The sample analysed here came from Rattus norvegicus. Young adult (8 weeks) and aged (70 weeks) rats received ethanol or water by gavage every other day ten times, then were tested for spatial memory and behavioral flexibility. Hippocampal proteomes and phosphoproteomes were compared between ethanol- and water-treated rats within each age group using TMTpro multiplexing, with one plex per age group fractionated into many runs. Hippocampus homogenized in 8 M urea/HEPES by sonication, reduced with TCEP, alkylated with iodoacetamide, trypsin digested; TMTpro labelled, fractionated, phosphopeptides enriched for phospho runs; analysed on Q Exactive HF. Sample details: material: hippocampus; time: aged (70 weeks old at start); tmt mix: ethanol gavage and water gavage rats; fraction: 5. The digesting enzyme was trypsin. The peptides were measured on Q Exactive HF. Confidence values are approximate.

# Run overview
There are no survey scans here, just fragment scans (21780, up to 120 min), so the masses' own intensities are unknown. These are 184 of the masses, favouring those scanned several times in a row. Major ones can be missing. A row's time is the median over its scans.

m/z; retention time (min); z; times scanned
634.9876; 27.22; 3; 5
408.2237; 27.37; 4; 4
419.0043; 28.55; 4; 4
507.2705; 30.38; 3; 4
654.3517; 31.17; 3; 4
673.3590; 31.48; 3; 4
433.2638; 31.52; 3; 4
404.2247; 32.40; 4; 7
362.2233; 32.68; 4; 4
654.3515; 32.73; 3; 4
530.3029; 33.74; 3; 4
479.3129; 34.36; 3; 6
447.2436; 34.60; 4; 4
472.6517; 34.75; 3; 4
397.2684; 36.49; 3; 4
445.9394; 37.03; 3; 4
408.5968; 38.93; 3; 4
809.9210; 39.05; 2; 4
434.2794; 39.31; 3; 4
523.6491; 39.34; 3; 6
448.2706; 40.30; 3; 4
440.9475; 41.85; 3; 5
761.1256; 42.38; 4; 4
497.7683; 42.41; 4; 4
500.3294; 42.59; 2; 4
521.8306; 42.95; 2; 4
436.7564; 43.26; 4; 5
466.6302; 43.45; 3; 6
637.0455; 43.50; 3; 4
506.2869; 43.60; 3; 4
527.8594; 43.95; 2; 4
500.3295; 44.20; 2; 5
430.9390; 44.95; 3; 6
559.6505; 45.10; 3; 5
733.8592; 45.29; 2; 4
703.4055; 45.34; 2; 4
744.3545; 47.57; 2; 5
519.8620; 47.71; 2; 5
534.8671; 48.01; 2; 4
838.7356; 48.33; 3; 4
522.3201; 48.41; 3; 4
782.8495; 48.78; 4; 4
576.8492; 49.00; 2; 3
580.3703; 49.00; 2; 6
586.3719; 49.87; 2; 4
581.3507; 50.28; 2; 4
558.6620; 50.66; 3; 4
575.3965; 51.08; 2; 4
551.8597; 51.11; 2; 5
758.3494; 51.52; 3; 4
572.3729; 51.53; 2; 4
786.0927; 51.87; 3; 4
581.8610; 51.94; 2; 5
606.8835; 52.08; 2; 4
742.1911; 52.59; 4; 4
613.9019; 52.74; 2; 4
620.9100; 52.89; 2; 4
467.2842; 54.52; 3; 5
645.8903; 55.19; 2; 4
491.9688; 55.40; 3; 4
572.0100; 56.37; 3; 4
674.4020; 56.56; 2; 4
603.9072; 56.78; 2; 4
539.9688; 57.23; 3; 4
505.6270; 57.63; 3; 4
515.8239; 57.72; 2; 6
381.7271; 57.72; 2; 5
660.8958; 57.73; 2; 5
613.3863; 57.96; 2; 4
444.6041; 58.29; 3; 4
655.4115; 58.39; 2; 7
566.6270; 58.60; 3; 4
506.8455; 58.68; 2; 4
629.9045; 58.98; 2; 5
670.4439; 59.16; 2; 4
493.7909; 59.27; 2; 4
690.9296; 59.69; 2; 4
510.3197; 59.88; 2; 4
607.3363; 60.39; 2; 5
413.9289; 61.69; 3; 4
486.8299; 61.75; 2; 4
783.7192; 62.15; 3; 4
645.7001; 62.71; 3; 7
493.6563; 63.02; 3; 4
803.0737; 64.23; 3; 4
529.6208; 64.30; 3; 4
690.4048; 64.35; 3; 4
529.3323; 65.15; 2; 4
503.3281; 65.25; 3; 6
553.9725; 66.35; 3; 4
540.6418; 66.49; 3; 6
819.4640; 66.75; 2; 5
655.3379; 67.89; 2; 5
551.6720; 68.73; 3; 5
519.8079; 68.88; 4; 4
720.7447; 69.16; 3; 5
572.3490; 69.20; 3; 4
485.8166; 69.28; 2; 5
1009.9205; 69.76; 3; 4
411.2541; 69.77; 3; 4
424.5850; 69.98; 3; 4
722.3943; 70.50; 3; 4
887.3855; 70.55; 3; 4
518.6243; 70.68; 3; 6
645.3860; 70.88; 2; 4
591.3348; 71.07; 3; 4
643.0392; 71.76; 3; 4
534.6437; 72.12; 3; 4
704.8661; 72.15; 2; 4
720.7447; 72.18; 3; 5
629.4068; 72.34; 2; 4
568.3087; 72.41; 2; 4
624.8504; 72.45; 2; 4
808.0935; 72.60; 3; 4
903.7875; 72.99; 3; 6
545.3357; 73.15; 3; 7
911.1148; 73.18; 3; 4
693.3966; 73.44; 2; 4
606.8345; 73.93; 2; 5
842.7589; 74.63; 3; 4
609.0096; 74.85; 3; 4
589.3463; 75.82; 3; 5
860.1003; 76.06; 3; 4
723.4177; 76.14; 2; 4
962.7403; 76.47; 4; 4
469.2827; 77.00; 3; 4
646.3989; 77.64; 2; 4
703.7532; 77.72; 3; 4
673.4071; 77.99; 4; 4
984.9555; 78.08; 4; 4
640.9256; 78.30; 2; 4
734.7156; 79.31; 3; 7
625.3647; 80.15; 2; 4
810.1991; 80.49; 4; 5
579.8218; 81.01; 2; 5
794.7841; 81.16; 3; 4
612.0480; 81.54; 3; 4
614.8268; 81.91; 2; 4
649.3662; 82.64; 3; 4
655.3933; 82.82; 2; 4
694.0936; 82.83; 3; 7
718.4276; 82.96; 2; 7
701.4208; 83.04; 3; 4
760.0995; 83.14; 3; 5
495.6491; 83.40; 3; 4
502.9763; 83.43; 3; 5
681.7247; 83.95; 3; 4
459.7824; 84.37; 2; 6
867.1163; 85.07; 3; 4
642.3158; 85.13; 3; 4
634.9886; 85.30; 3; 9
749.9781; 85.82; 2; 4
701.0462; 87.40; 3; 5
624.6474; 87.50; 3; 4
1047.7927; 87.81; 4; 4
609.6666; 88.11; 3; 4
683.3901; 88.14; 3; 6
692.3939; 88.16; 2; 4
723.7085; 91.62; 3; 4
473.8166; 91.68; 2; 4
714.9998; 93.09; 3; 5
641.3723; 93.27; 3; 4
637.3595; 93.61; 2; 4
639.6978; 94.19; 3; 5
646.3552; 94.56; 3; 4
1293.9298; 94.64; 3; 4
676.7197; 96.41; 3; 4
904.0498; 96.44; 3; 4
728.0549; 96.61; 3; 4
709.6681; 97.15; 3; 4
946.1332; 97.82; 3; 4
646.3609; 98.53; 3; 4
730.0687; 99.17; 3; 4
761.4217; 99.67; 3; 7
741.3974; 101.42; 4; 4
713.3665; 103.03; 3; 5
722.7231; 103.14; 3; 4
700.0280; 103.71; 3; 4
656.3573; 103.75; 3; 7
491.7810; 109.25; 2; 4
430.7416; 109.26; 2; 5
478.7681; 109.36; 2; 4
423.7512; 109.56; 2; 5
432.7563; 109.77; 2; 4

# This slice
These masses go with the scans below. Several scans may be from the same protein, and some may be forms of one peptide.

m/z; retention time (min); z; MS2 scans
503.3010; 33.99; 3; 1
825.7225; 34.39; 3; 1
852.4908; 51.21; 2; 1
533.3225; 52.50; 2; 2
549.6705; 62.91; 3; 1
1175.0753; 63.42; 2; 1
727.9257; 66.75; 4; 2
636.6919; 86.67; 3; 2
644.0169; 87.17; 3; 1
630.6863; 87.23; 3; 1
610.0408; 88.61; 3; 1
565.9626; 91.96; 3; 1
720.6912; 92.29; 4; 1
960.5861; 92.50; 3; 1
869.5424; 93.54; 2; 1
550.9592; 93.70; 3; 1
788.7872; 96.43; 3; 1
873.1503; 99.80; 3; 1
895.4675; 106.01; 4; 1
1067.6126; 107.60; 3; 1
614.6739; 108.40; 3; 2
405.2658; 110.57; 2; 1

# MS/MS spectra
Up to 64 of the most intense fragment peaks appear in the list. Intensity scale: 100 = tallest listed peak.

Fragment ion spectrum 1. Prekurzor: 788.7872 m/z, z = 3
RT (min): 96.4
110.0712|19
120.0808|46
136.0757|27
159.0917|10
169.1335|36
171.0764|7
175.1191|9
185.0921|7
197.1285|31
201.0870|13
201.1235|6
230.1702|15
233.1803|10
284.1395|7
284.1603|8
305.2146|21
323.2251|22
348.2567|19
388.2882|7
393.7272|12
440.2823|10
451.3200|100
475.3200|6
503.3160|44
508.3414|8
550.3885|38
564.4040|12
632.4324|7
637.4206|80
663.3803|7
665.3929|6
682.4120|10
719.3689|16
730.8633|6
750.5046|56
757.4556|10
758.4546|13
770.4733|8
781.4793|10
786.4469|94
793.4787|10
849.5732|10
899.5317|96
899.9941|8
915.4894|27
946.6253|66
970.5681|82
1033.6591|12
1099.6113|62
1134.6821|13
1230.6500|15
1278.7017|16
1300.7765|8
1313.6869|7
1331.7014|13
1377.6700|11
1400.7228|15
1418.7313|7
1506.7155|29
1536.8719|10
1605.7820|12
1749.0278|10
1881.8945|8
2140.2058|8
Assignments: 159.0917 imm. W | 169.1335 internal PV-CO | 185.0921 internal SP | 197.1285 internal PV | 201.0870 internal AE | 201.1235 internal IS | 284.1395 internal PW | 284.1603 internal SPV | 305.2146 tag ion | 451.3200 y1 | 475.3200 a2 | 503.3160 b2 | 550.3885 y2 | 637.4206 y3 | 750.5046 y4 | 758.4546 a4 | 786.4469 b4 | 849.5732 y5 | 899.5317 b5 | 946.6253 y6 | 970.5681 b6 | 1033.6591 y7 | 1099.6113 b7 | 1230.6500 b8 | 1313.6869 b9-H2O | 1331.7014 b9 | 1400.7228 b10-H2O | 1418.7313 b10
Peptide: [+304.2071]-PTPWLAEMTSPVISVK[+304.2071]
Reliability: 99%
From: Coxsackievirus and adenovirus receptor homolog (Cxadr, Q9R066)

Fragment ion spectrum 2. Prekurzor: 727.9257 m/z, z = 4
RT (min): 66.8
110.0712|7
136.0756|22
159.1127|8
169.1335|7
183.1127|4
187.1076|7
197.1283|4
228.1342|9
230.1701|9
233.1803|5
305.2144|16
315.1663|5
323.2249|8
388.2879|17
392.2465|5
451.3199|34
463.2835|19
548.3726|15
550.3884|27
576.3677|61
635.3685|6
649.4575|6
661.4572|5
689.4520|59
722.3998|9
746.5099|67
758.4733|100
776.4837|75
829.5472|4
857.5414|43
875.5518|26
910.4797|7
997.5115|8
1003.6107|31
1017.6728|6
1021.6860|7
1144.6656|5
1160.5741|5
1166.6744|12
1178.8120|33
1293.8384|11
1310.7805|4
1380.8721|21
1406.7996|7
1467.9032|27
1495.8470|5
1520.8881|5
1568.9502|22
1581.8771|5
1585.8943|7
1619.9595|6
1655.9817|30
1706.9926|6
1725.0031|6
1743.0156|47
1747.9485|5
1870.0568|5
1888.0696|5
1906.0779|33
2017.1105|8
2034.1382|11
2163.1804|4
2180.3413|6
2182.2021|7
Assignments: 136.0756 imm. Y | 159.1127 internal SV-CO | 169.1335 internal PV-CO | 187.1076 internal SV | 197.1283 internal PV | 228.1342 internal VQ | 305.2144 tag ion | 315.1663 internal SVQ | 392.2465 b1 | 451.3199 y1 | 463.2835 b2 | 548.3726 a3 | 550.3884 y2 | 576.3677 b3 | 635.3685 internal SDK[+304.2071] | 649.4575 y3 | 661.4572 a4 | 689.4520 b4 | 722.3998 internal SSDK[+304.2071] | 746.5099 y4 | 758.4733 b5-H2O | 776.4837 b5 | 857.5414 b6-H2O | 875.5518 b6 | 1003.6107 b7 | 1166.6744 b8 | 1178.8120 y5 | 1293.8384 y6 | 1380.8721 y7 | 1467.9032 y8 | 1568.9502 y9 | 1655.9817 y10 | 1725.0031 y11-H2O | 1743.0156 y11 | 1888.0696 y12-H2O | 1906.0779 y12 | 2017.1105 y13-NH3 | 2034.1382 y13 | 2163.1804 b15
Peptide: [+304.2071]-SALLSVQYSSTSSDK[+304.2071]PVVK[+304.2071]
Reliability: 99%
From: Hepatic and glial cell adhesion molecule (Hepacam, A0A8I6B3X3)

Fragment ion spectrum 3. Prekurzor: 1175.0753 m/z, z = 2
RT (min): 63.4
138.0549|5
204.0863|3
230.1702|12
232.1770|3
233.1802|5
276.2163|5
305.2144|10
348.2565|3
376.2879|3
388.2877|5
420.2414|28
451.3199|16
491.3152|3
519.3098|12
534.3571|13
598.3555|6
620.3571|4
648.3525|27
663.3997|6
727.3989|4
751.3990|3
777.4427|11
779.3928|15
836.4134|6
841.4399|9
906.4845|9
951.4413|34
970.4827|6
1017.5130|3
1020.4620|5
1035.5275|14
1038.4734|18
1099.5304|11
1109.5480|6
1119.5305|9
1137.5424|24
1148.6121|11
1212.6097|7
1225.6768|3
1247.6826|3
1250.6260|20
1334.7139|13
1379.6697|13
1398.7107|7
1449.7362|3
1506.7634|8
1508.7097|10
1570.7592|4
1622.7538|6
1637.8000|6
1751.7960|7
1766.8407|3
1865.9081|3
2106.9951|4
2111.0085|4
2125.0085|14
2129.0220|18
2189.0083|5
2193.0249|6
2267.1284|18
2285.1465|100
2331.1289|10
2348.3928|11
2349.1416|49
Assignments: 305.2144 tag ion | 420.2414 b1 | 451.3199 y1 | 491.3152 a2 | 519.3098 b2 | 534.3571 y2-CH4SO | 598.3555 y2 | 620.3571 a3 | 648.3525 b3 | 663.3997 y3-CH4SO | 727.3989 y3 | 751.3990 a4 | 777.4427 y4-CH4SO | 779.3928 b4 | 836.4134 b5 | 841.4399 y4 | 906.4845 y5-CH4SO | 951.4413 b6 | 970.4827 y5 | 1020.4620 b7-H2O | 1035.5275 y6-CH4SO | 1038.4734 b7 | 1099.5304 y6 | 1109.5480 a8 | 1119.5305 b8-H2O | 1137.5424 b8 | 1148.6121 y7-CH4SO | 1212.6097 y7 | 1247.6826 y8-CH4SO | 1250.6260 b9 | 1334.7139 y9-CH4SO | 1379.6697 b10 | 1398.7107 y9 | 1449.7362 y10-CH4SO | 1506.7634 y11-CH4SO | 1508.7097 b11 | 1570.7592 y11 | 1622.7538 b12 | 1637.8000 y12-CH4SO | 1751.7960 b13 | 1766.8407 y13-CH4SO | 1865.9081 y14-CH4SO | 2349.1416 p
Peptide: [+304.2071]-DVEMGN[+0.9840]SVIEENEM[+15.9949]K[+304.2071]
Reliability: 99%
From: Excitatory amino acid transporter 1 (Slc1a3, P24942)

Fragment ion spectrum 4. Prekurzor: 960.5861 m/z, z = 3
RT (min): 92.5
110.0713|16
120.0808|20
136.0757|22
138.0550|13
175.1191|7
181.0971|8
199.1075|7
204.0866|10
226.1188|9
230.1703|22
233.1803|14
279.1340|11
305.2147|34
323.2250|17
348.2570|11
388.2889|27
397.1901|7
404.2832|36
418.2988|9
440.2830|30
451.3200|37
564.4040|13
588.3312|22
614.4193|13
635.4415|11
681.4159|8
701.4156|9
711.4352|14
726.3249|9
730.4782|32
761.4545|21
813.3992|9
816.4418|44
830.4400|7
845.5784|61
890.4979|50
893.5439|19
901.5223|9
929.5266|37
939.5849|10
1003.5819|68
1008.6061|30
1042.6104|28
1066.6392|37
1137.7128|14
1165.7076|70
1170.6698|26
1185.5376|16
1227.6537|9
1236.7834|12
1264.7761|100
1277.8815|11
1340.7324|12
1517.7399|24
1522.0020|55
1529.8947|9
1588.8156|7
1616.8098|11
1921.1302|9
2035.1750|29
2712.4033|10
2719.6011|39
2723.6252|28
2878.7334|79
Assignments: 120.0808 imm. F | 305.2147 tag ion | 451.3200 y1 | 564.4040 y2 | 588.3312 b3 | 635.4415 y3 | 701.4156 b4 | 816.4418 b5 | 845.5784 y5 | 929.5266 b6 | 1042.6104 b7 | 1137.7128 y15-H2O^2 | 1170.6698 b8 | 1277.8815 y6 | 1340.7324 b10-H2O | 1522.0020 y8 | 2035.1750 b13
Peptide: [+304.2071]-PADLDLIQSTPFK[+304.2071]PLALK[+304.2071]
Reliability: 99%
From: Mitochondrial fission factor (Mff, Q4KM98)

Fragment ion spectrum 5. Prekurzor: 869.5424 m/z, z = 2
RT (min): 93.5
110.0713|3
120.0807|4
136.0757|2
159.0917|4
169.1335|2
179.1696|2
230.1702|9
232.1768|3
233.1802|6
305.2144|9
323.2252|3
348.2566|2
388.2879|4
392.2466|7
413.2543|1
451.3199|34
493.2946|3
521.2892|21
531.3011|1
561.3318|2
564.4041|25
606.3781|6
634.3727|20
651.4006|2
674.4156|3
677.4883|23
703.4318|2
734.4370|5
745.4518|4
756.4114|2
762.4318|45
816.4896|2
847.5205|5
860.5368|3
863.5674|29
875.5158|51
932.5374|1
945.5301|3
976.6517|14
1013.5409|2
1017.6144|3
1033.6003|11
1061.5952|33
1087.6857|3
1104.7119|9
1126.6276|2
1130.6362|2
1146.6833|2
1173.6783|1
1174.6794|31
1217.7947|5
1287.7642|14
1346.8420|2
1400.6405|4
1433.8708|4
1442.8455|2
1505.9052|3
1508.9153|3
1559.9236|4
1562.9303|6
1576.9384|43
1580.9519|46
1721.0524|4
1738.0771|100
Assignments: 159.0917 imm. W | 305.2144 tag ion | 392.2466 b1 | 413.2543 internal LWL | 451.3199 y1 | 493.2946 a2 | 521.2892 b2 | 564.4041 y2 | 606.3781 a3 | 634.3727 b3 | 677.4883 y3 | 734.4370 a4 | 762.4318 b4 | 847.5205 a5 | 860.5368 p-H2O^2 | 863.5674 y4 | 875.5158 b5 | 976.6517 y5 | 1033.6003 a6 | 1061.5952 b6 | 1087.6857 y6-NH3 | 1104.7119 y6 | 1146.6833 a7 | 1174.6794 b7 | 1217.7947 y7 | 1287.7642 b8 | 1346.8420 y8 | 1738.0771 p
Peptide: [+304.2071]-SEIQLWLLK[+304.2071]
Reliability: 99%
From: Nuclear receptor coactivator 7 (Ncoa7, A0A8I5XVX5)

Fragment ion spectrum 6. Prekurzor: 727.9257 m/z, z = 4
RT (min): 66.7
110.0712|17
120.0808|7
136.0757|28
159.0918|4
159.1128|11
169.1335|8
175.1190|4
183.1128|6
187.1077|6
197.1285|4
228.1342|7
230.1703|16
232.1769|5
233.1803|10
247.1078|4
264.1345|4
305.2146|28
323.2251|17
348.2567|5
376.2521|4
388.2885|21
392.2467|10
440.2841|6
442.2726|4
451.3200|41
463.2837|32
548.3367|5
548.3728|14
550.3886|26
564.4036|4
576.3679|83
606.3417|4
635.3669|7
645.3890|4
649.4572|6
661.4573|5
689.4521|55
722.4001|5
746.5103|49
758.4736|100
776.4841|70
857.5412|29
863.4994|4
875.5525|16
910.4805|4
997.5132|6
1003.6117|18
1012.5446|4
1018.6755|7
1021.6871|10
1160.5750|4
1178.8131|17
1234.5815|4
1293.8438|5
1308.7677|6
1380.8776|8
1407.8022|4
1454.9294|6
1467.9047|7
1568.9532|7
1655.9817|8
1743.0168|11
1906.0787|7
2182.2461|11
The same precursor as scan 2 and at about the same time. Shared peaks include that scan's y5, y6, y7, y8, y9, y10, y11 and y12.
Assignments: 136.0757 imm. Y | 159.1128 internal SV-CO | 169.1335 internal PV-CO | 187.1077 internal SV | 197.1285 internal PV | 228.1342 internal VQ | 305.2146 tag ion | 392.2467 b1 | 451.3200 y1 | 463.2837 b2 | 548.3367 internal DK[+304.2071] | 548.3728 a3 | 550.3886 y2 | 576.3679 b3 | 635.3669 internal SDK[+304.2071] | 645.3890 internal DK[+304.2071]P | 649.4572 y3 | 661.4573 a4 | 689.4521 b4 | 722.4001 internal SSDK[+304.2071] | 746.5103 y4 | 758.4736 b5-H2O | 776.4841 b5 | 857.5412 b6-H2O | 863.4994 y11-NH3^2 | 875.5525 b6 | 1003.6117 b7 | 1178.8131 y5 | 1293.8438 y6 | 1380.8776 y7 | 1467.9047 y8 | 1568.9532 y9 | 1655.9817 y10 | 1743.0168 y11 | 1906.0787 y12
Peptide: [+304.2071]-SALLSVQYSSTSSDK[+304.2071]PVVK[+304.2071]
Reliability: 99%
From: Hepatic and glial cell adhesion molecule (Hepacam, A0A8I6B3X3)

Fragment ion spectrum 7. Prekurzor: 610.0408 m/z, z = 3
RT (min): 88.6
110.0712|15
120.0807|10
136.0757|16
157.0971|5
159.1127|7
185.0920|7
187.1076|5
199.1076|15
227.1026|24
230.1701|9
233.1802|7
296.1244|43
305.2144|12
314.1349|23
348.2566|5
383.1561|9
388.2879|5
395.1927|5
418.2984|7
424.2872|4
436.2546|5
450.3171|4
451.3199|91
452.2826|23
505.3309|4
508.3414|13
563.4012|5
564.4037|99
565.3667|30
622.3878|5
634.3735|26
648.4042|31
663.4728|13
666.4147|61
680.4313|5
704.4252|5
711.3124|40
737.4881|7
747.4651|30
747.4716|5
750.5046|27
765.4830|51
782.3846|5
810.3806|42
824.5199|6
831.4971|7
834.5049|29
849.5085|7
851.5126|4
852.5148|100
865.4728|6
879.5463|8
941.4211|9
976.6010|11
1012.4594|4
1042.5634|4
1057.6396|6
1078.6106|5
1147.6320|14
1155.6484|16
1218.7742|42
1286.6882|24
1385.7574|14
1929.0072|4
Assignments: 120.0807 imm. F | 157.0971 internal SP-CO | 159.1127 internal VS-CO | 185.0920 internal SP | 187.1076 internal VS | 199.1076 internal PE-CO | 227.1026 internal PE | 296.1244 internal SPE-H2O | 305.2144 tag ion | 314.1349 internal SPE | 424.2872 a1 | 451.3199 y1 | 452.2826 b1 | 564.4037 y2 | 565.3667 b2 | 648.4042 b3-H2O | 663.4728 y3 | 666.4147 b3 | 737.4881 a4 | 747.4716 b4-H2O | 750.5046 y4 | 765.4830 b4 | 824.5199 a5 | 834.5049 b5-H2O | 852.5148 b5 | 879.5463 y5 | 976.6010 y6 | 1078.6106 b7 | 1147.6320 b8-H2O
Peptide: [+304.2071]-FLTVSPESVLK[+304.2071]
Reliability: 99%
From: Adenosine kinase (Adk, Q64640)

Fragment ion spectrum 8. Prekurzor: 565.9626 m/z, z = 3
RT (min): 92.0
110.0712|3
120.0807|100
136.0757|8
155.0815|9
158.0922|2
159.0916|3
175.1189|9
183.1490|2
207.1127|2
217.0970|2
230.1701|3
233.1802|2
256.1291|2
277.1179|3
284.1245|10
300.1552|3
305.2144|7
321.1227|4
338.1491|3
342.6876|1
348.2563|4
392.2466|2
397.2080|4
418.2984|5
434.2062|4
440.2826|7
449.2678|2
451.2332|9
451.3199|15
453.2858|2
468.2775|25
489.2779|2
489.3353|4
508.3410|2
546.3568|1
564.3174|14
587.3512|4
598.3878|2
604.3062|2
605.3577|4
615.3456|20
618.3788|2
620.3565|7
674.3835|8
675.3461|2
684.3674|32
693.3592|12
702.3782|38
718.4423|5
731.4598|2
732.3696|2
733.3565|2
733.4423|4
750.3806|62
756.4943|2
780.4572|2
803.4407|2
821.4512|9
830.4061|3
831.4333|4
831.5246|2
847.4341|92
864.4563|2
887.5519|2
Assignments: 120.0807 imm. F | 136.0757 imm. Y | 155.0815 internal PG | 158.0922 y1-NH3 | 175.1189 y1 | 284.1245 internal PGE | 300.1552 internal GEL | 305.2144 tag ion | 321.1227 y2-NH3 | 338.1491 y2 | 397.2080 internal PGEL | 434.2062 y3-NH3 | 440.2826 a1 | 451.2332 y3 | 468.2775 b1 | 564.3174 y4 | 587.3512 a2 | 615.3456 b2 | 674.3835 a3 | 675.3461 y5-H2O | 684.3674 b3-H2O | 693.3592 y5 | 702.3782 b3 | 732.3696 y6-H2O | 733.3565 y6-NH3 | 750.3806 y6 | 830.4061 y7-NH3 | 831.4333 b4-H2O | 847.4341 y7
Peptide: [+304.2071]-YFSFPGELLM[+31.9898]R
Reliability: 90%
From: Excitatory amino acid transporter 1 (Slc1a3, P24942) (or a close relative)

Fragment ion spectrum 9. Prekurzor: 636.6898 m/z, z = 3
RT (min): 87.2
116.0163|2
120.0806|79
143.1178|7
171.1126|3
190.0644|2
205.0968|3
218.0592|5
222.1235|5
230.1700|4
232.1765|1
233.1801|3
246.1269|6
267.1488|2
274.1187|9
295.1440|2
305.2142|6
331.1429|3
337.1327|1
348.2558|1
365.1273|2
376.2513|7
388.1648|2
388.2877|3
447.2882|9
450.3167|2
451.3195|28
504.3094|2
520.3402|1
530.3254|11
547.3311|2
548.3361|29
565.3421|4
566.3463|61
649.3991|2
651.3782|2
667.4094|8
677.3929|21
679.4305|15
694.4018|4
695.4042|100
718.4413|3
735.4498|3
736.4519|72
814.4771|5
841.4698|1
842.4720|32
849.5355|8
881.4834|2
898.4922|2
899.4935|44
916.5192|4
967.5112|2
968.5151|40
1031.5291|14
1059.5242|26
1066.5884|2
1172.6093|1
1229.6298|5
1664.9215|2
Assignments: 120.0806 imm. F | 143.1178 internal IG-CO | 171.1126 internal IG | 190.0644 internal GC[+57.0215]-CO | 205.0968 internal FG | 218.0592 internal GC[+57.0215] | 267.1488 internal FF-CO | 295.1440 internal FF | 305.2142 tag ion | 331.1429 internal GC[+57.0215]I | 348.2558 a1 | 365.1273 internal FGC[+57.0215] | 376.2513 b1 | 388.1648 internal GC[+57.0215]IG | 447.2882 b2 | 451.3195 y1 | 520.3402 a3 | 530.3254 b3-H2O | 548.3361 b3 | 566.3463 y2 | 667.4094 a4 | 677.3929 b4-H2O | 679.4305 y3 | 695.4042 b4 | 718.4413 y4-H2O | 736.4519 y4 | 814.4771 a5 | 842.4720 b5 | 849.5355 y5 | 881.4834 b6-H2O | 899.4935 b6 | 1031.5291 a7 | 1059.5242 b7 | 1066.5884 y7 | 1172.6093 b8 | 1229.6298 b9
Peptide: [+304.2071]-AATFFGC[+57.0215]IGIDK[+304.2071]
Reliability: 99%
From: Adenosine kinase (Adk, Q64640)

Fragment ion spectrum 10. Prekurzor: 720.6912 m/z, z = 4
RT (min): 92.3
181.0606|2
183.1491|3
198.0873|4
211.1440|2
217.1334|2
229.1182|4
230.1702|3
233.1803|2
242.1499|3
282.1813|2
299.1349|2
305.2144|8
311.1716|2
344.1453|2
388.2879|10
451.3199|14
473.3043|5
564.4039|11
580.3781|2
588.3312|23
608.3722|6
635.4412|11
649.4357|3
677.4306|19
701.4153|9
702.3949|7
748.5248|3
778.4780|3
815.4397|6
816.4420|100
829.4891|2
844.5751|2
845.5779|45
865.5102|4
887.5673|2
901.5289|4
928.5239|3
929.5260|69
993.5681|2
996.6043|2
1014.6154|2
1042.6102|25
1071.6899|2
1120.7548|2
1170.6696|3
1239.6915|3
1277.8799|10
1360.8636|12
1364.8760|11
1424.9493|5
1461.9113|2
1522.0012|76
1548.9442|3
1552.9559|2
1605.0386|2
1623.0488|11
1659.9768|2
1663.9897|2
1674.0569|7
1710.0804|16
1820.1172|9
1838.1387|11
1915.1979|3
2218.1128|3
The same neutral mass as scan 4, in a different charge state and at about the same time. The peaks in common include that scan's b7, b8, y1, y2, y3, y5, y6 and y8.
Assignments: 183.1491 internal PL-CO | 211.1440 internal PL | 229.1182 internal DL | 242.1499 internal IQ | 282.1813 internal PLA | 305.2144 tag ion | 344.1453 internal DLD | 451.3199 y1 | 473.3043 b2 | 564.4039 y2 | 580.3781 internal FK[+304.2071] | 588.3312 b3 | 635.4412 y3 | 677.4306 internal PFK[+304.2071] | 701.4153 b4 | 748.5248 y4 | 778.4780 internal TPFK[+304.2071] | 816.4420 b5 | 845.5779 y5 | 887.5673 internal PFK[+304.2071]PL | 901.5289 a6 | 929.5260 b6 | 1014.6154 a7 | 1042.6102 b7 | 1170.6696 b8 | 1239.6915 b9-H2O | 1277.8799 y6 | 1424.9493 y7 | 1522.0012 y8 | 1605.0386 y9-H2O | 1623.0488 y9 | 1710.0804 y10 | 1820.1172 y11-H2O | 1838.1387 y11
Peptide: [+304.2071]-PADLDLIQSTPFK[+304.2071]PLALK[+304.2071]
Reliability: 99%
From: Mitochondrial fission factor (Mff, Q4KM98)

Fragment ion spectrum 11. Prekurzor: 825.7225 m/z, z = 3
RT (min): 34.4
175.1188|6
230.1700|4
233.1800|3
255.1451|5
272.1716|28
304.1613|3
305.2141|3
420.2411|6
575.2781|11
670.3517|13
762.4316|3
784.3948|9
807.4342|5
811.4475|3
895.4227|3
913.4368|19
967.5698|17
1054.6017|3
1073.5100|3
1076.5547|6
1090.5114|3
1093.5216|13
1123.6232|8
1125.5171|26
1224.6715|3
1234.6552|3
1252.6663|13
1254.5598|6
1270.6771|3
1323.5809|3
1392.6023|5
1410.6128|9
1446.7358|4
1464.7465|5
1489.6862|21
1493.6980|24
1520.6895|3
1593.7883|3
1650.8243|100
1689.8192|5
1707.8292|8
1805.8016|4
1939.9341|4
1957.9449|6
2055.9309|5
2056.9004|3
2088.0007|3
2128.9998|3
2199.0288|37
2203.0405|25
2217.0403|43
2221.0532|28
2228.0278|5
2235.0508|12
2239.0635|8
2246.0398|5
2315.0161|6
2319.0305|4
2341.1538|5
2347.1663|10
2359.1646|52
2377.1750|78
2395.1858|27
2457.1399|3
Assignments: 175.1188 y1 | 255.1451 y2-NH3 | 272.1716 y2 | 305.2141 tag ion | 420.2411 b1 | 670.3517 y6 | 784.3948 y7 | 895.4227 y8-H2O | 913.4368 y8 | 967.5698 b3 | 1054.6017 b4 | 1123.6232 b5-H3PO4 | 1125.5171 y10 | 1252.6663 b6-H3PO4 | 1254.5598 y11 | 1323.5809 y12-H3PO4 | 1410.6128 y13-H3PO4 | 1464.7465 b8-H3PO4 | 1593.7883 b9-H3PO4 | 1707.8292 b10-H3PO4 | 1805.8016 b10 | 1957.9449 y15-H3PO4 | 2055.9309 y15
Peptide: [+304.2071]-DK[+304.2071]DSS[+79.9663]EPDENPATEPR
Reliability: 98%
From: Hepatic and glial cell adhesion molecule (Hepacam, A0A8I6B3X3)

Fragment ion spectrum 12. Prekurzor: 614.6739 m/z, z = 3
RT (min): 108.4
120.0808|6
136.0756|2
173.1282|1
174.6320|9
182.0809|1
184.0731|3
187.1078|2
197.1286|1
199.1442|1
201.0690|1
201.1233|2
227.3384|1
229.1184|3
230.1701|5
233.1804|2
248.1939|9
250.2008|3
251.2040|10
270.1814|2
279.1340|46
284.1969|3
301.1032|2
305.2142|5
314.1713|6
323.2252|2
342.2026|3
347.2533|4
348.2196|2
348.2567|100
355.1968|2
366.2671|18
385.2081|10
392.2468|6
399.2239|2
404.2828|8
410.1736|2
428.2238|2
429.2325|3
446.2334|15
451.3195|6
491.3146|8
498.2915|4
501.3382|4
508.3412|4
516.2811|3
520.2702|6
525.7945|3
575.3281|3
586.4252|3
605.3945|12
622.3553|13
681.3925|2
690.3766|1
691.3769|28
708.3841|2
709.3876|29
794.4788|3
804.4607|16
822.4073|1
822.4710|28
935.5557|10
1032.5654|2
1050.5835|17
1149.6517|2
Assignments: 136.0756 imm. Y | 173.1282 internal SI-CO | 182.0809 y1 | 199.1442 internal VV | 201.1233 internal SI | 229.1184 internal ID | 270.1814 internal VVA | 279.1340 y2 | 284.1969 internal VAI | 305.2142 tag ion | 314.1713 internal DVV | 342.2026 internal IID | 385.2081 internal DVVA | 392.2468 b1 | 410.1736 y3 | 429.2325 internal SIID | 491.3146 b2 | 622.3553 b3 | 681.3925 a4 | 691.3769 b4-H2O | 709.3876 b4 | 794.4788 a5 | 804.4607 b5-H2O | 822.4710 b5 | 935.5557 b6 | 1032.5654 b7-H2O | 1050.5835 b7 | 1149.6517 b8
Peptide: [+304.2071]-SVMSIIDVVAIMPY
Reliability: 99%
From: A-type voltage-gated potassium channel KCND3 (Kcnd3, Q62897)

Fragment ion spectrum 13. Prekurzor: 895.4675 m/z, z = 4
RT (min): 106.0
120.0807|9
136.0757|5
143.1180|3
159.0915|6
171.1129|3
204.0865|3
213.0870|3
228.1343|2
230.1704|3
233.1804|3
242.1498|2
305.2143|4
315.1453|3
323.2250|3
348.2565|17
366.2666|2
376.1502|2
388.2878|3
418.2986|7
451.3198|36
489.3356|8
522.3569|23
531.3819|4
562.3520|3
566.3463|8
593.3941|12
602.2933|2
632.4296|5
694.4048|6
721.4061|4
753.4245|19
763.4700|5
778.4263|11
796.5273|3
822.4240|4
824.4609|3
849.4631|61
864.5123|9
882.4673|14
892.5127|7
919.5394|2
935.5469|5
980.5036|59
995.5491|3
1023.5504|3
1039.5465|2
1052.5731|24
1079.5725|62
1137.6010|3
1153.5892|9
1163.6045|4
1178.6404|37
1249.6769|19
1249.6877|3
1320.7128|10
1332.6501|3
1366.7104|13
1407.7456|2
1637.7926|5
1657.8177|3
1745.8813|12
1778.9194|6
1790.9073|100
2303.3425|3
Assignments: 120.0807 imm. F | 143.1180 internal VA-CO | 159.0915 imm. W | 171.1129 internal VA | 228.1343 internal VQ | 242.1498 internal VAA | 305.2143 tag ion | 315.1453 internal WQ | 451.3198 y1 | 522.3569 y2 | 593.3941 y3 | 721.4061 b4 | 753.4245 y4 | 778.4263 b5 | 849.4631 b6 | 882.4673 y5 | 980.5036 b7 | 995.5491 y6 | 1052.5731 y7 | 1079.5725 b8 | 1163.6045 y8-NH3 | 1178.6404 b9 | 1249.6769 b10 | 1320.7128 b11 | 1366.7104 y9 | 1407.7456 b12 | 1778.9194 b16
Peptide: [+304.2071]-STLDGAMVVAASSVQGFSTVWQGLEC[+57.0215]AAK[+304.2071]
Reliability: 99%
From: Spartin (Spart, E9PT90)

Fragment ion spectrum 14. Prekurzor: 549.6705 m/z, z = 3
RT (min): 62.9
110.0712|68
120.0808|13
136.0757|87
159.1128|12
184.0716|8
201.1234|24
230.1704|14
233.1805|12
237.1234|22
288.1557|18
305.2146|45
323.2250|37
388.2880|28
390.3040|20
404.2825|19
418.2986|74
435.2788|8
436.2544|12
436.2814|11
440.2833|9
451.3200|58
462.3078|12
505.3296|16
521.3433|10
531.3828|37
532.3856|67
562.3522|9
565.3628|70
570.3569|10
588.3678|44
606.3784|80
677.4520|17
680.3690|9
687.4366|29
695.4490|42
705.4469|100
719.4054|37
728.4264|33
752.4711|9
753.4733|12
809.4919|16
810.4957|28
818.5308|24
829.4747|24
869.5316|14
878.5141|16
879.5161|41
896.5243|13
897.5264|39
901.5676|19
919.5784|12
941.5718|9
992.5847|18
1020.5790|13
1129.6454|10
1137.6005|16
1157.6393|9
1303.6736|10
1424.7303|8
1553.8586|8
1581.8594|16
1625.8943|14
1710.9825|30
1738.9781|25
Assignments: 136.0757 imm. Y | 305.2146 tag ion | 404.2825 b1 | 451.3200 y1 | 505.3296 b2 | 565.3628 y2 | 588.3678 b3-H2O | 606.3784 b3 | 677.4520 a4 | 687.4366 b4-H2O | 705.4469 b4 | 728.4264 y3 | 818.5308 b5 | 829.4747 y4 | 901.5676 b6-H2O | 919.5784 b6
Peptide: [+304.2071]-VTTVITYNK[+304.2071]
Reliability: 99%
From: Sortilin-related VPS10 domain containing receptor 2 (Sorcs2, D3ZW09)

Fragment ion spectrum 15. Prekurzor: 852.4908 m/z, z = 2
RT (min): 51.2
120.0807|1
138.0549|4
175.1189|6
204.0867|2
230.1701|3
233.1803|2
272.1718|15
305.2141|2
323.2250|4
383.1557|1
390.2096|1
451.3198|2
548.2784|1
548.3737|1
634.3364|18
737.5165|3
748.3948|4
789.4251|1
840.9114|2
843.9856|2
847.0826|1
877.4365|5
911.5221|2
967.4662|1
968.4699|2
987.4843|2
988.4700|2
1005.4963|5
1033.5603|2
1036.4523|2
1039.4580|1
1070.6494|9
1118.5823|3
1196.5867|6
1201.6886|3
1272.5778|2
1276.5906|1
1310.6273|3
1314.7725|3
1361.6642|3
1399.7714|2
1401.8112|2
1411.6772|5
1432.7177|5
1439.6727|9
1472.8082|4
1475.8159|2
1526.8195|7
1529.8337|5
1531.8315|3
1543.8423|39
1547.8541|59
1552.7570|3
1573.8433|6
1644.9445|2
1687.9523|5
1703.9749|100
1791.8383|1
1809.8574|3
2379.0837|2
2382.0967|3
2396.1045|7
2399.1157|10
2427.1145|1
Assignments: 120.0807 imm. F | 175.1189 y1 | 305.2141 tag ion | 390.2096 y3 | 634.3364 y5 | 737.5165 b1 | 843.9856 p-NH3^2 | 967.4662 y8 | 1070.6494 b4 | 1201.6886 b5 | 1314.7725 b6 | 1401.8112 b7 | 1703.9749 p
Peptide: [+304.2071]-K[+304.2071]AFDMISQR
Reliability: 90%
From: PDZ domain-containing protein GIPC1 (Gipc1, Q9Z254)

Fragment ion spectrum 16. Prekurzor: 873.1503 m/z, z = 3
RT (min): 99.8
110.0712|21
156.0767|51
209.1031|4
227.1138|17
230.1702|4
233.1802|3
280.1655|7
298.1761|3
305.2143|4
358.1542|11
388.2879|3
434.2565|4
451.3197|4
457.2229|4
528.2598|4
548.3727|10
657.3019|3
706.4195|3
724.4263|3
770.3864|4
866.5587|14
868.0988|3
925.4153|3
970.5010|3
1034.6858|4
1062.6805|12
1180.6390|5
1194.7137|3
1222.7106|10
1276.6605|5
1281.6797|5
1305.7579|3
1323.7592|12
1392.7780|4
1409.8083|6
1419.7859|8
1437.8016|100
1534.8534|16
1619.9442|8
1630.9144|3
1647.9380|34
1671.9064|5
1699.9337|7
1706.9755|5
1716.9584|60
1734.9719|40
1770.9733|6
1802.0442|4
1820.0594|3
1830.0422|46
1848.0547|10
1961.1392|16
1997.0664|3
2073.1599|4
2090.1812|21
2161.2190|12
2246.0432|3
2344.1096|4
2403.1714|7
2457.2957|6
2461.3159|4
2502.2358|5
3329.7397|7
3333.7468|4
Assignments: 110.0712 imm. H | 156.0767 y1 | 209.1031 y2-H2O | 227.1138 y2 | 280.1655 internal PLS-H2O | 298.1761 internal PLS | 305.2143 tag ion | 358.1542 y3 | 434.2565 b1 | 457.2229 y4 | 528.2598 y5 | 657.3019 y6 | 770.3864 y7 | 866.5587 b2 | 970.5010 y9 | 1034.6858 a4 | 1062.6805 b4 | 1180.6390 y11 | 1194.7137 a5 | 1222.7106 b5 | 1276.6605 y12-H2O | 1305.7579 b6-H2O | 1323.7592 b6 | 1409.8083 a7 | 1419.7859 b7-H2O | 1437.8016 b7 | 1534.8534 b8 | 1619.9442 a9 | 1630.9144 b9-NH3 | 1647.9380 b9 | 1706.9755 a10 | 1716.9584 b10-H2O | 1734.9719 b10 | 1820.0594 a11 | 1830.0422 b11-H2O | 1848.0547 b11 | 1961.1392 b12 | 2073.1599 b13-NH3 | 2090.1812 b13 | 2161.2190 b14
Peptide: [+304.2071]-EK[+304.2071]PVC[+57.0215]TNPLSILEAVMAH
Reliability: 99%
From: Cortactin-binding protein 2 (Cttnbp2, Q2IBD4)

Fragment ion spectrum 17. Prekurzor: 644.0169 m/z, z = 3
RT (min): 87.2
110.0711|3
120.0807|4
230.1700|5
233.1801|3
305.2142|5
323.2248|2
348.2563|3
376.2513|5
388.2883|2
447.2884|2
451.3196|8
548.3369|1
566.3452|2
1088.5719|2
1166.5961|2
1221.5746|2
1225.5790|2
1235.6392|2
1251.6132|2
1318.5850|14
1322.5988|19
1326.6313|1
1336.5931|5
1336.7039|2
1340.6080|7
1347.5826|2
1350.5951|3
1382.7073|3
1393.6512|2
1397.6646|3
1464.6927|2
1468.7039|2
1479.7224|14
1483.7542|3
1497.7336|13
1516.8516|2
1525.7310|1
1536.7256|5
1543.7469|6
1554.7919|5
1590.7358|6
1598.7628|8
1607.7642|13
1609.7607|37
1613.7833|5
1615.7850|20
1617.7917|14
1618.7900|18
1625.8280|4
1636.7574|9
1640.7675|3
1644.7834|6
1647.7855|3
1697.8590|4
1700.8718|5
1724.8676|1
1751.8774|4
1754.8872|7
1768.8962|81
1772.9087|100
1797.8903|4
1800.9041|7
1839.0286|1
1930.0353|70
Assignments: no assignments
Peptide: not identified

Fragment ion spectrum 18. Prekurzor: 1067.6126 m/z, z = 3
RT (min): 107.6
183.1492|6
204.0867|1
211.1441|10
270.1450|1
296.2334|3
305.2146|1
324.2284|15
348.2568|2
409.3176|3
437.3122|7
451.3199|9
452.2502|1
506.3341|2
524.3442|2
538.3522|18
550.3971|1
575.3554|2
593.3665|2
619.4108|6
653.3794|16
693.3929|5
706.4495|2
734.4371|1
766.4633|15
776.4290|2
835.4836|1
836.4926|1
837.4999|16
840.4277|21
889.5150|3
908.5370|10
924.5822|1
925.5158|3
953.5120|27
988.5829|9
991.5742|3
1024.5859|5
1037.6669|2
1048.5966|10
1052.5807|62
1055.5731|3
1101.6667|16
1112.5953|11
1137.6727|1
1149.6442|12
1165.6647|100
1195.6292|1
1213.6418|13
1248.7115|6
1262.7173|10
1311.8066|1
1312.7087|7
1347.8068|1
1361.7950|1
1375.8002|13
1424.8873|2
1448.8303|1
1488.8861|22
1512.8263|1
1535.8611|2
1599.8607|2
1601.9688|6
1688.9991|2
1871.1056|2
Assignments: 183.1492 internal LP-CO | 211.1441 internal LP | 305.2146 tag ion | 324.2284 internal LPL | 437.3122 internal LPLI | 451.3199 y1 | 524.3442 internal PLIIS | 538.3522 y2 | 653.3794 y3 | 766.4633 y4 | 837.4999 y5 | 840.4277 b4 | 908.5370 y6 | 925.5158 a5 | 953.5120 b5 | 991.5742 y7-CH4SO | 1024.5859 a6 | 1048.5966 y8-CH4SO | 1052.5807 b6 | 1055.5731 y7 | 1112.5953 y8 | 1137.6727 a7 | 1149.6442 y9-CH4SO | 1165.6647 b7 | 1195.6292 y9-H2O | 1213.6418 y9 | 1248.7115 y10-CH4SO | 1262.7173 b8 | 1312.7087 y10 | 1347.8068 a9 | 1361.7950 y11-CH4SO | 1375.8002 b9 | 1448.8303 y12-CH4SO | 1488.8861 b10 | 1512.8263 y12 | 1535.8611 y13-CH4SO | 1599.8607 y13 | 1601.9688 b11 | 1688.9991 b12 | 1871.1056 b14-H2O
Peptide: [+304.2071]-MLQM[+31.9898]LVLPLIISSLVTGM[+15.9949]AALDSK[+304.2071]
Reliability: 45%
Competing matches: [+304.2071]-M[+31.9898]LQMLVLPLIISSLVTGM[+15.9949]AALDSK[+304.2071] 45%
These differ only in where the modification sits.
From: Excitatory amino acid transporter 1 (Slc1a3, P24942)

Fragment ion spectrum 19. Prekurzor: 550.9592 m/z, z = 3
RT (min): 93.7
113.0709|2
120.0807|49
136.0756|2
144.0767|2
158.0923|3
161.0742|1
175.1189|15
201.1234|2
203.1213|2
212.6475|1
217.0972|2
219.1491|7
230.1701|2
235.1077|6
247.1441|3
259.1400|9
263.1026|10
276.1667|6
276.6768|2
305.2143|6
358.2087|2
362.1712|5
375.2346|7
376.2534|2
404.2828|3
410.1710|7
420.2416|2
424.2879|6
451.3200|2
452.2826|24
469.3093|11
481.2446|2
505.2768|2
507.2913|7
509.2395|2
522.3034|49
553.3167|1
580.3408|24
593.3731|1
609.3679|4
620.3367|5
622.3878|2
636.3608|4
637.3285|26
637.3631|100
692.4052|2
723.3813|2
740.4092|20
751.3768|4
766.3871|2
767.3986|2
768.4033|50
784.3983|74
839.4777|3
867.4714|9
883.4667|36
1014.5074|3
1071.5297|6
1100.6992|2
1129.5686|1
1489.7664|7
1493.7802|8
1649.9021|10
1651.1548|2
Assignments: 120.0807 imm. F | 158.0923 y1-NH3 | 175.1189 y1 | 201.1234 internal VT | 219.1491 internal VF-CO | 235.1077 internal FD-CO | 247.1441 internal VF | 259.1400 y2-NH3 | 263.1026 internal FD | 276.1667 y2 | 305.2143 tag ion | 358.2087 y3-NH3 | 362.1712 internal VFD | 375.2346 y3 | 410.1710 internal FDF | 424.2879 a1 | 452.2826 b1 | 505.2768 y4-NH3 | 509.2395 internal VFDF | 522.3034 y4 | 580.3408 b2 | 609.3679 a3 | 620.3367 b3-NH3 | 637.3285 y5 | 637.3631 b3 | 740.4092 a4 | 751.3768 b4-NH3 | 766.3871 y6-H2O | 768.4033 b4 | 784.3983 y6 | 839.4777 a5 | 867.4714 b5 | 883.4667 y7 | 1014.5074 y8 | 1071.5297 y9 | 1129.5686 b7
Peptide: [+304.2071]-FQGMVFDFVTR
Reliability: 99%
From: Sodium channel protein type 3 subunit alpha (Scn3a, P08104) (or a close relative)

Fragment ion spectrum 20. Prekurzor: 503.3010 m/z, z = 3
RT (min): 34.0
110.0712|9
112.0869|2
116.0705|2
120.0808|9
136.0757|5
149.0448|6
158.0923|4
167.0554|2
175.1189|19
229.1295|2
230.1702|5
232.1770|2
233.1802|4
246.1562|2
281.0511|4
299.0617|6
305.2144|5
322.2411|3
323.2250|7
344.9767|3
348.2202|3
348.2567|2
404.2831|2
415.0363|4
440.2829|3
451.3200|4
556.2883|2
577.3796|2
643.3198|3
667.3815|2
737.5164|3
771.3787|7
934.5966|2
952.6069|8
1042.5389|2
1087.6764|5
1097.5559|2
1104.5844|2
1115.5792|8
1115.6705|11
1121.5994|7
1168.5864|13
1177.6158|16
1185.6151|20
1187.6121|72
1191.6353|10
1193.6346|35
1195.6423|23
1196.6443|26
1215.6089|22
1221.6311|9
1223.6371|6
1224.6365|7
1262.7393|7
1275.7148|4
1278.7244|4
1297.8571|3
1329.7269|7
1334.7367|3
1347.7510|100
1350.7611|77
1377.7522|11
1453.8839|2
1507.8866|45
Assignments: 112.0869 imm. R-NH3 | 120.0808 imm. F | 136.0757 imm. Y | 158.0923 y1-NH3 | 175.1189 y1 | 229.1295 y2-NH3 | 246.1562 y2 | 305.2144 tag ion | 556.2883 y4 | 643.3198 y5 | 737.5164 b1 | 771.3787 y6 | 934.5966 b3-H2O | 952.6069 b3 | 1087.6764 a4 | 1115.6705 b4 | 1262.7393 b5 | 1507.8866 p
Peptide: [+304.2071]-K[+304.2071]QSYFAR
Reliability: 90%
From: Nuclear receptor coactivator 7 (Ncoa7, A0A8I5XVX5)

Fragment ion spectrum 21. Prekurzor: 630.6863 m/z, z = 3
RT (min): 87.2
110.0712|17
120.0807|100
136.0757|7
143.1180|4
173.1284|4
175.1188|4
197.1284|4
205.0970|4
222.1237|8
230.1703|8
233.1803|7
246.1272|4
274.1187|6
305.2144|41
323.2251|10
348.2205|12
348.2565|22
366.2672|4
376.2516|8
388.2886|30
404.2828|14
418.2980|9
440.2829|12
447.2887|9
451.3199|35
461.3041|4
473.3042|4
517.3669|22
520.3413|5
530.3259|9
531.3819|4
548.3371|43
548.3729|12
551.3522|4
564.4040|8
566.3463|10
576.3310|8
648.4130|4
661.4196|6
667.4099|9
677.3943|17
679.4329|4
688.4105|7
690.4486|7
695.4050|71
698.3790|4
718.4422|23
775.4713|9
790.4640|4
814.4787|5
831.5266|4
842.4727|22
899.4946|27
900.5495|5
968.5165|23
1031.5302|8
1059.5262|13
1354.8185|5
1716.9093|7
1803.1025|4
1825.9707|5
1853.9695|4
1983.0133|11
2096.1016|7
Assignments: no assignments
Peptide: none found

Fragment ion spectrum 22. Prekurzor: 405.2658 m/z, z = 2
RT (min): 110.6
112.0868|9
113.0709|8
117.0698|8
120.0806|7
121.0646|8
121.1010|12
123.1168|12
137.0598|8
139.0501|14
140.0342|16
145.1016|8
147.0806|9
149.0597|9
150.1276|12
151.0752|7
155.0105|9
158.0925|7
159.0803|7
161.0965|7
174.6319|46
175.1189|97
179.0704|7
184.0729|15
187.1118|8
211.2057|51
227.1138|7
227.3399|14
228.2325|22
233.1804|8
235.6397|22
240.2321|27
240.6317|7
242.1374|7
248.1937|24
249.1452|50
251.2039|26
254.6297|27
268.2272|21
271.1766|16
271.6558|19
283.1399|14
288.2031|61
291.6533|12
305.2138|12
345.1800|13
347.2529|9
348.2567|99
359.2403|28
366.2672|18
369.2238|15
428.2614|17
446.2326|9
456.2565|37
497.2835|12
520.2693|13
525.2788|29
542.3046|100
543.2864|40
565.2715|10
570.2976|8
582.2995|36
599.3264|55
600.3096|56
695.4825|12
Assignments: no assignments
Peptide: unidentified

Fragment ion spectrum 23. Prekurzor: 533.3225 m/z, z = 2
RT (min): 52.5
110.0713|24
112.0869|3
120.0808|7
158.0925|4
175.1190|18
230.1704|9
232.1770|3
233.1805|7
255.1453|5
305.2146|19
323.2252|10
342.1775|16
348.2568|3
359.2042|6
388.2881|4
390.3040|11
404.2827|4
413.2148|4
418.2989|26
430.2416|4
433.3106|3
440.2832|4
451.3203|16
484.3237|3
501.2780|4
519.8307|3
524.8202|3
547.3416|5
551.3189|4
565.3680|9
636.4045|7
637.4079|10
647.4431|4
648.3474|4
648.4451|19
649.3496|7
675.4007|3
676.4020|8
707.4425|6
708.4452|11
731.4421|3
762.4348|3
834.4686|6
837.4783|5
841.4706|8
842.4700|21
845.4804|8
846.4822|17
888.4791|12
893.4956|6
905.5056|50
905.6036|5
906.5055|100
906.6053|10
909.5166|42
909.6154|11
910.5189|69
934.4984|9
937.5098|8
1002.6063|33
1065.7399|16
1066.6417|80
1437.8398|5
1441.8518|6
Assignments: 112.0869 imm. R-NH3 | 120.0808 imm. F | 158.0925 y1-NH3 | 175.1190 y1 | 305.2146 tag ion | 342.1775 y3-NH3 | 359.2042 y3 | 390.3040 a1 | 413.2148 y4-NH3 | 418.2989 b1 | 430.2416 y4 | 501.2780 y5 | 565.3680 b2 | 636.4045 b3 | 648.3474 y6 | 707.4425 b4
Peptide: [+304.2071]-LFAAPSR
Reliability: 90%
From: A-type voltage-gated potassium channel KCND3 (Kcnd3, Q62897)

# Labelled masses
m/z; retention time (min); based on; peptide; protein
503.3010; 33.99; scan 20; [+304.2071]-K[+304.2071]QSYFAR; Ncoa7
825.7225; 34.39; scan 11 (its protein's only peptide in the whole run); [+304.2071]-DK[+304.2071]DSS[+79.9663]EPDENPATEPR; Hepacam (rests on one peptide)
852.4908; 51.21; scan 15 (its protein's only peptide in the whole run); [+304.2071]-K[+304.2071]AFDMISQR; Gipc1 (rests on one peptide)
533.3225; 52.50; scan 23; [+304.2071]-LFAAPSR; Kcnd3
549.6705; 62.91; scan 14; [+304.2071]-VTTVITYNK[+304.2071]; Sorcs2
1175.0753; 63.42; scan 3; [+304.2071]-DVEMGN[+0.9840]SVIEENEM[+15.9949]K[+304.2071]; Slc1a3
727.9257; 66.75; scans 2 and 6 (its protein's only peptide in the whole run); [+304.2071]-SALLSVQYSSTSSDK[+304.2071]PVVK[+304.2071]; Hepacam (rests on one peptide)
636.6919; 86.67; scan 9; [+304.2071]-AATFFGC[+57.0215]IGIDK[+304.2071]; Adk
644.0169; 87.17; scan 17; no label; -
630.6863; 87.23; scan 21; no label; -
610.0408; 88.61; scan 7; [+304.2071]-FLTVSPESVLK[+304.2071]; Adk
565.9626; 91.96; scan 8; [+304.2071]-YFSFPGELLM[+31.9898]R; Slc1a3 (or a close relative)
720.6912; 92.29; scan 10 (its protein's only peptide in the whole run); [+304.2071]-PADLDLIQSTPFK[+304.2071]PLALK[+304.2071]; Mff (rests on one peptide)
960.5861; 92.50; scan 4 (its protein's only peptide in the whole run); [+304.2071]-PADLDLIQSTPFK[+304.2071]PLALK[+304.2071]; Mff (rests on one peptide)
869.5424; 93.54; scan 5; [+304.2071]-SEIQLWLLK[+304.2071]; Ncoa7
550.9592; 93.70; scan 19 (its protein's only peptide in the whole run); [+304.2071]-FQGMVFDFVTR; Scn3a (or a close relative) (rests on one peptide)
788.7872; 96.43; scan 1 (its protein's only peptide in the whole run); [+304.2071]-PTPWLAEMTSPVISVK[+304.2071]; Cxadr (rests on one peptide)
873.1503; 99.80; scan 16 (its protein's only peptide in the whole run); [+304.2071]-EK[+304.2071]PVC[+57.0215]TNPLSILEAVMAH; Cttnbp2 (rests on one peptide)
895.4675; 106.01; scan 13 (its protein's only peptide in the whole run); [+304.2071]-STLDGAMVVAASSVQGFSTVWQGLEC[+57.0215]AAK[+304.2071]; Spart (rests on one peptide)
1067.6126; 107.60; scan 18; [+304.2071]-MLQM[+31.9898]LVLPLIISSLVTGM[+15.9949]AALDSK[+304.2071] (site uncertain); Slc1a3
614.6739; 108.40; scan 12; [+304.2071]-SVMSIIDVVAIMPY; Kcnd3
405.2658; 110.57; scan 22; no label; -

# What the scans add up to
- Scans 2, 6 and 11: 2 peptides of Hepatic and glial cell adhesion molecule (Hepacam, A0A8I6B3X3). These scans cover residues 50-68 and 317-332 of its 418 residues.
- Scans 3, 8 and 18: 3 peptides of Excitatory amino acid transporter 1 (Slc1a3, P24942). These scans cover residues 80-114 and 506-520 of its 543 residues. 1 of the peptides could also come from a close relative.
- Scans 5 and 20: 2 peptides of Nuclear receptor coactivator 7 (Ncoa7, A0A8I5XVX5). These scans cover residues 14-20 and 649-657 of its 966 residues.
- Scans 7 and 9: 2 peptides of Adenosine kinase (Adk, Q64640). These scans cover residues 99-110 and 187-197 of its 361 residues.
- Scans 12 and 23: 2 peptides of A-type voltage-gated potassium channel KCND3 (Kcnd3, Q62897). These scans cover residues 245-251 and 257-270 of its 655 residues.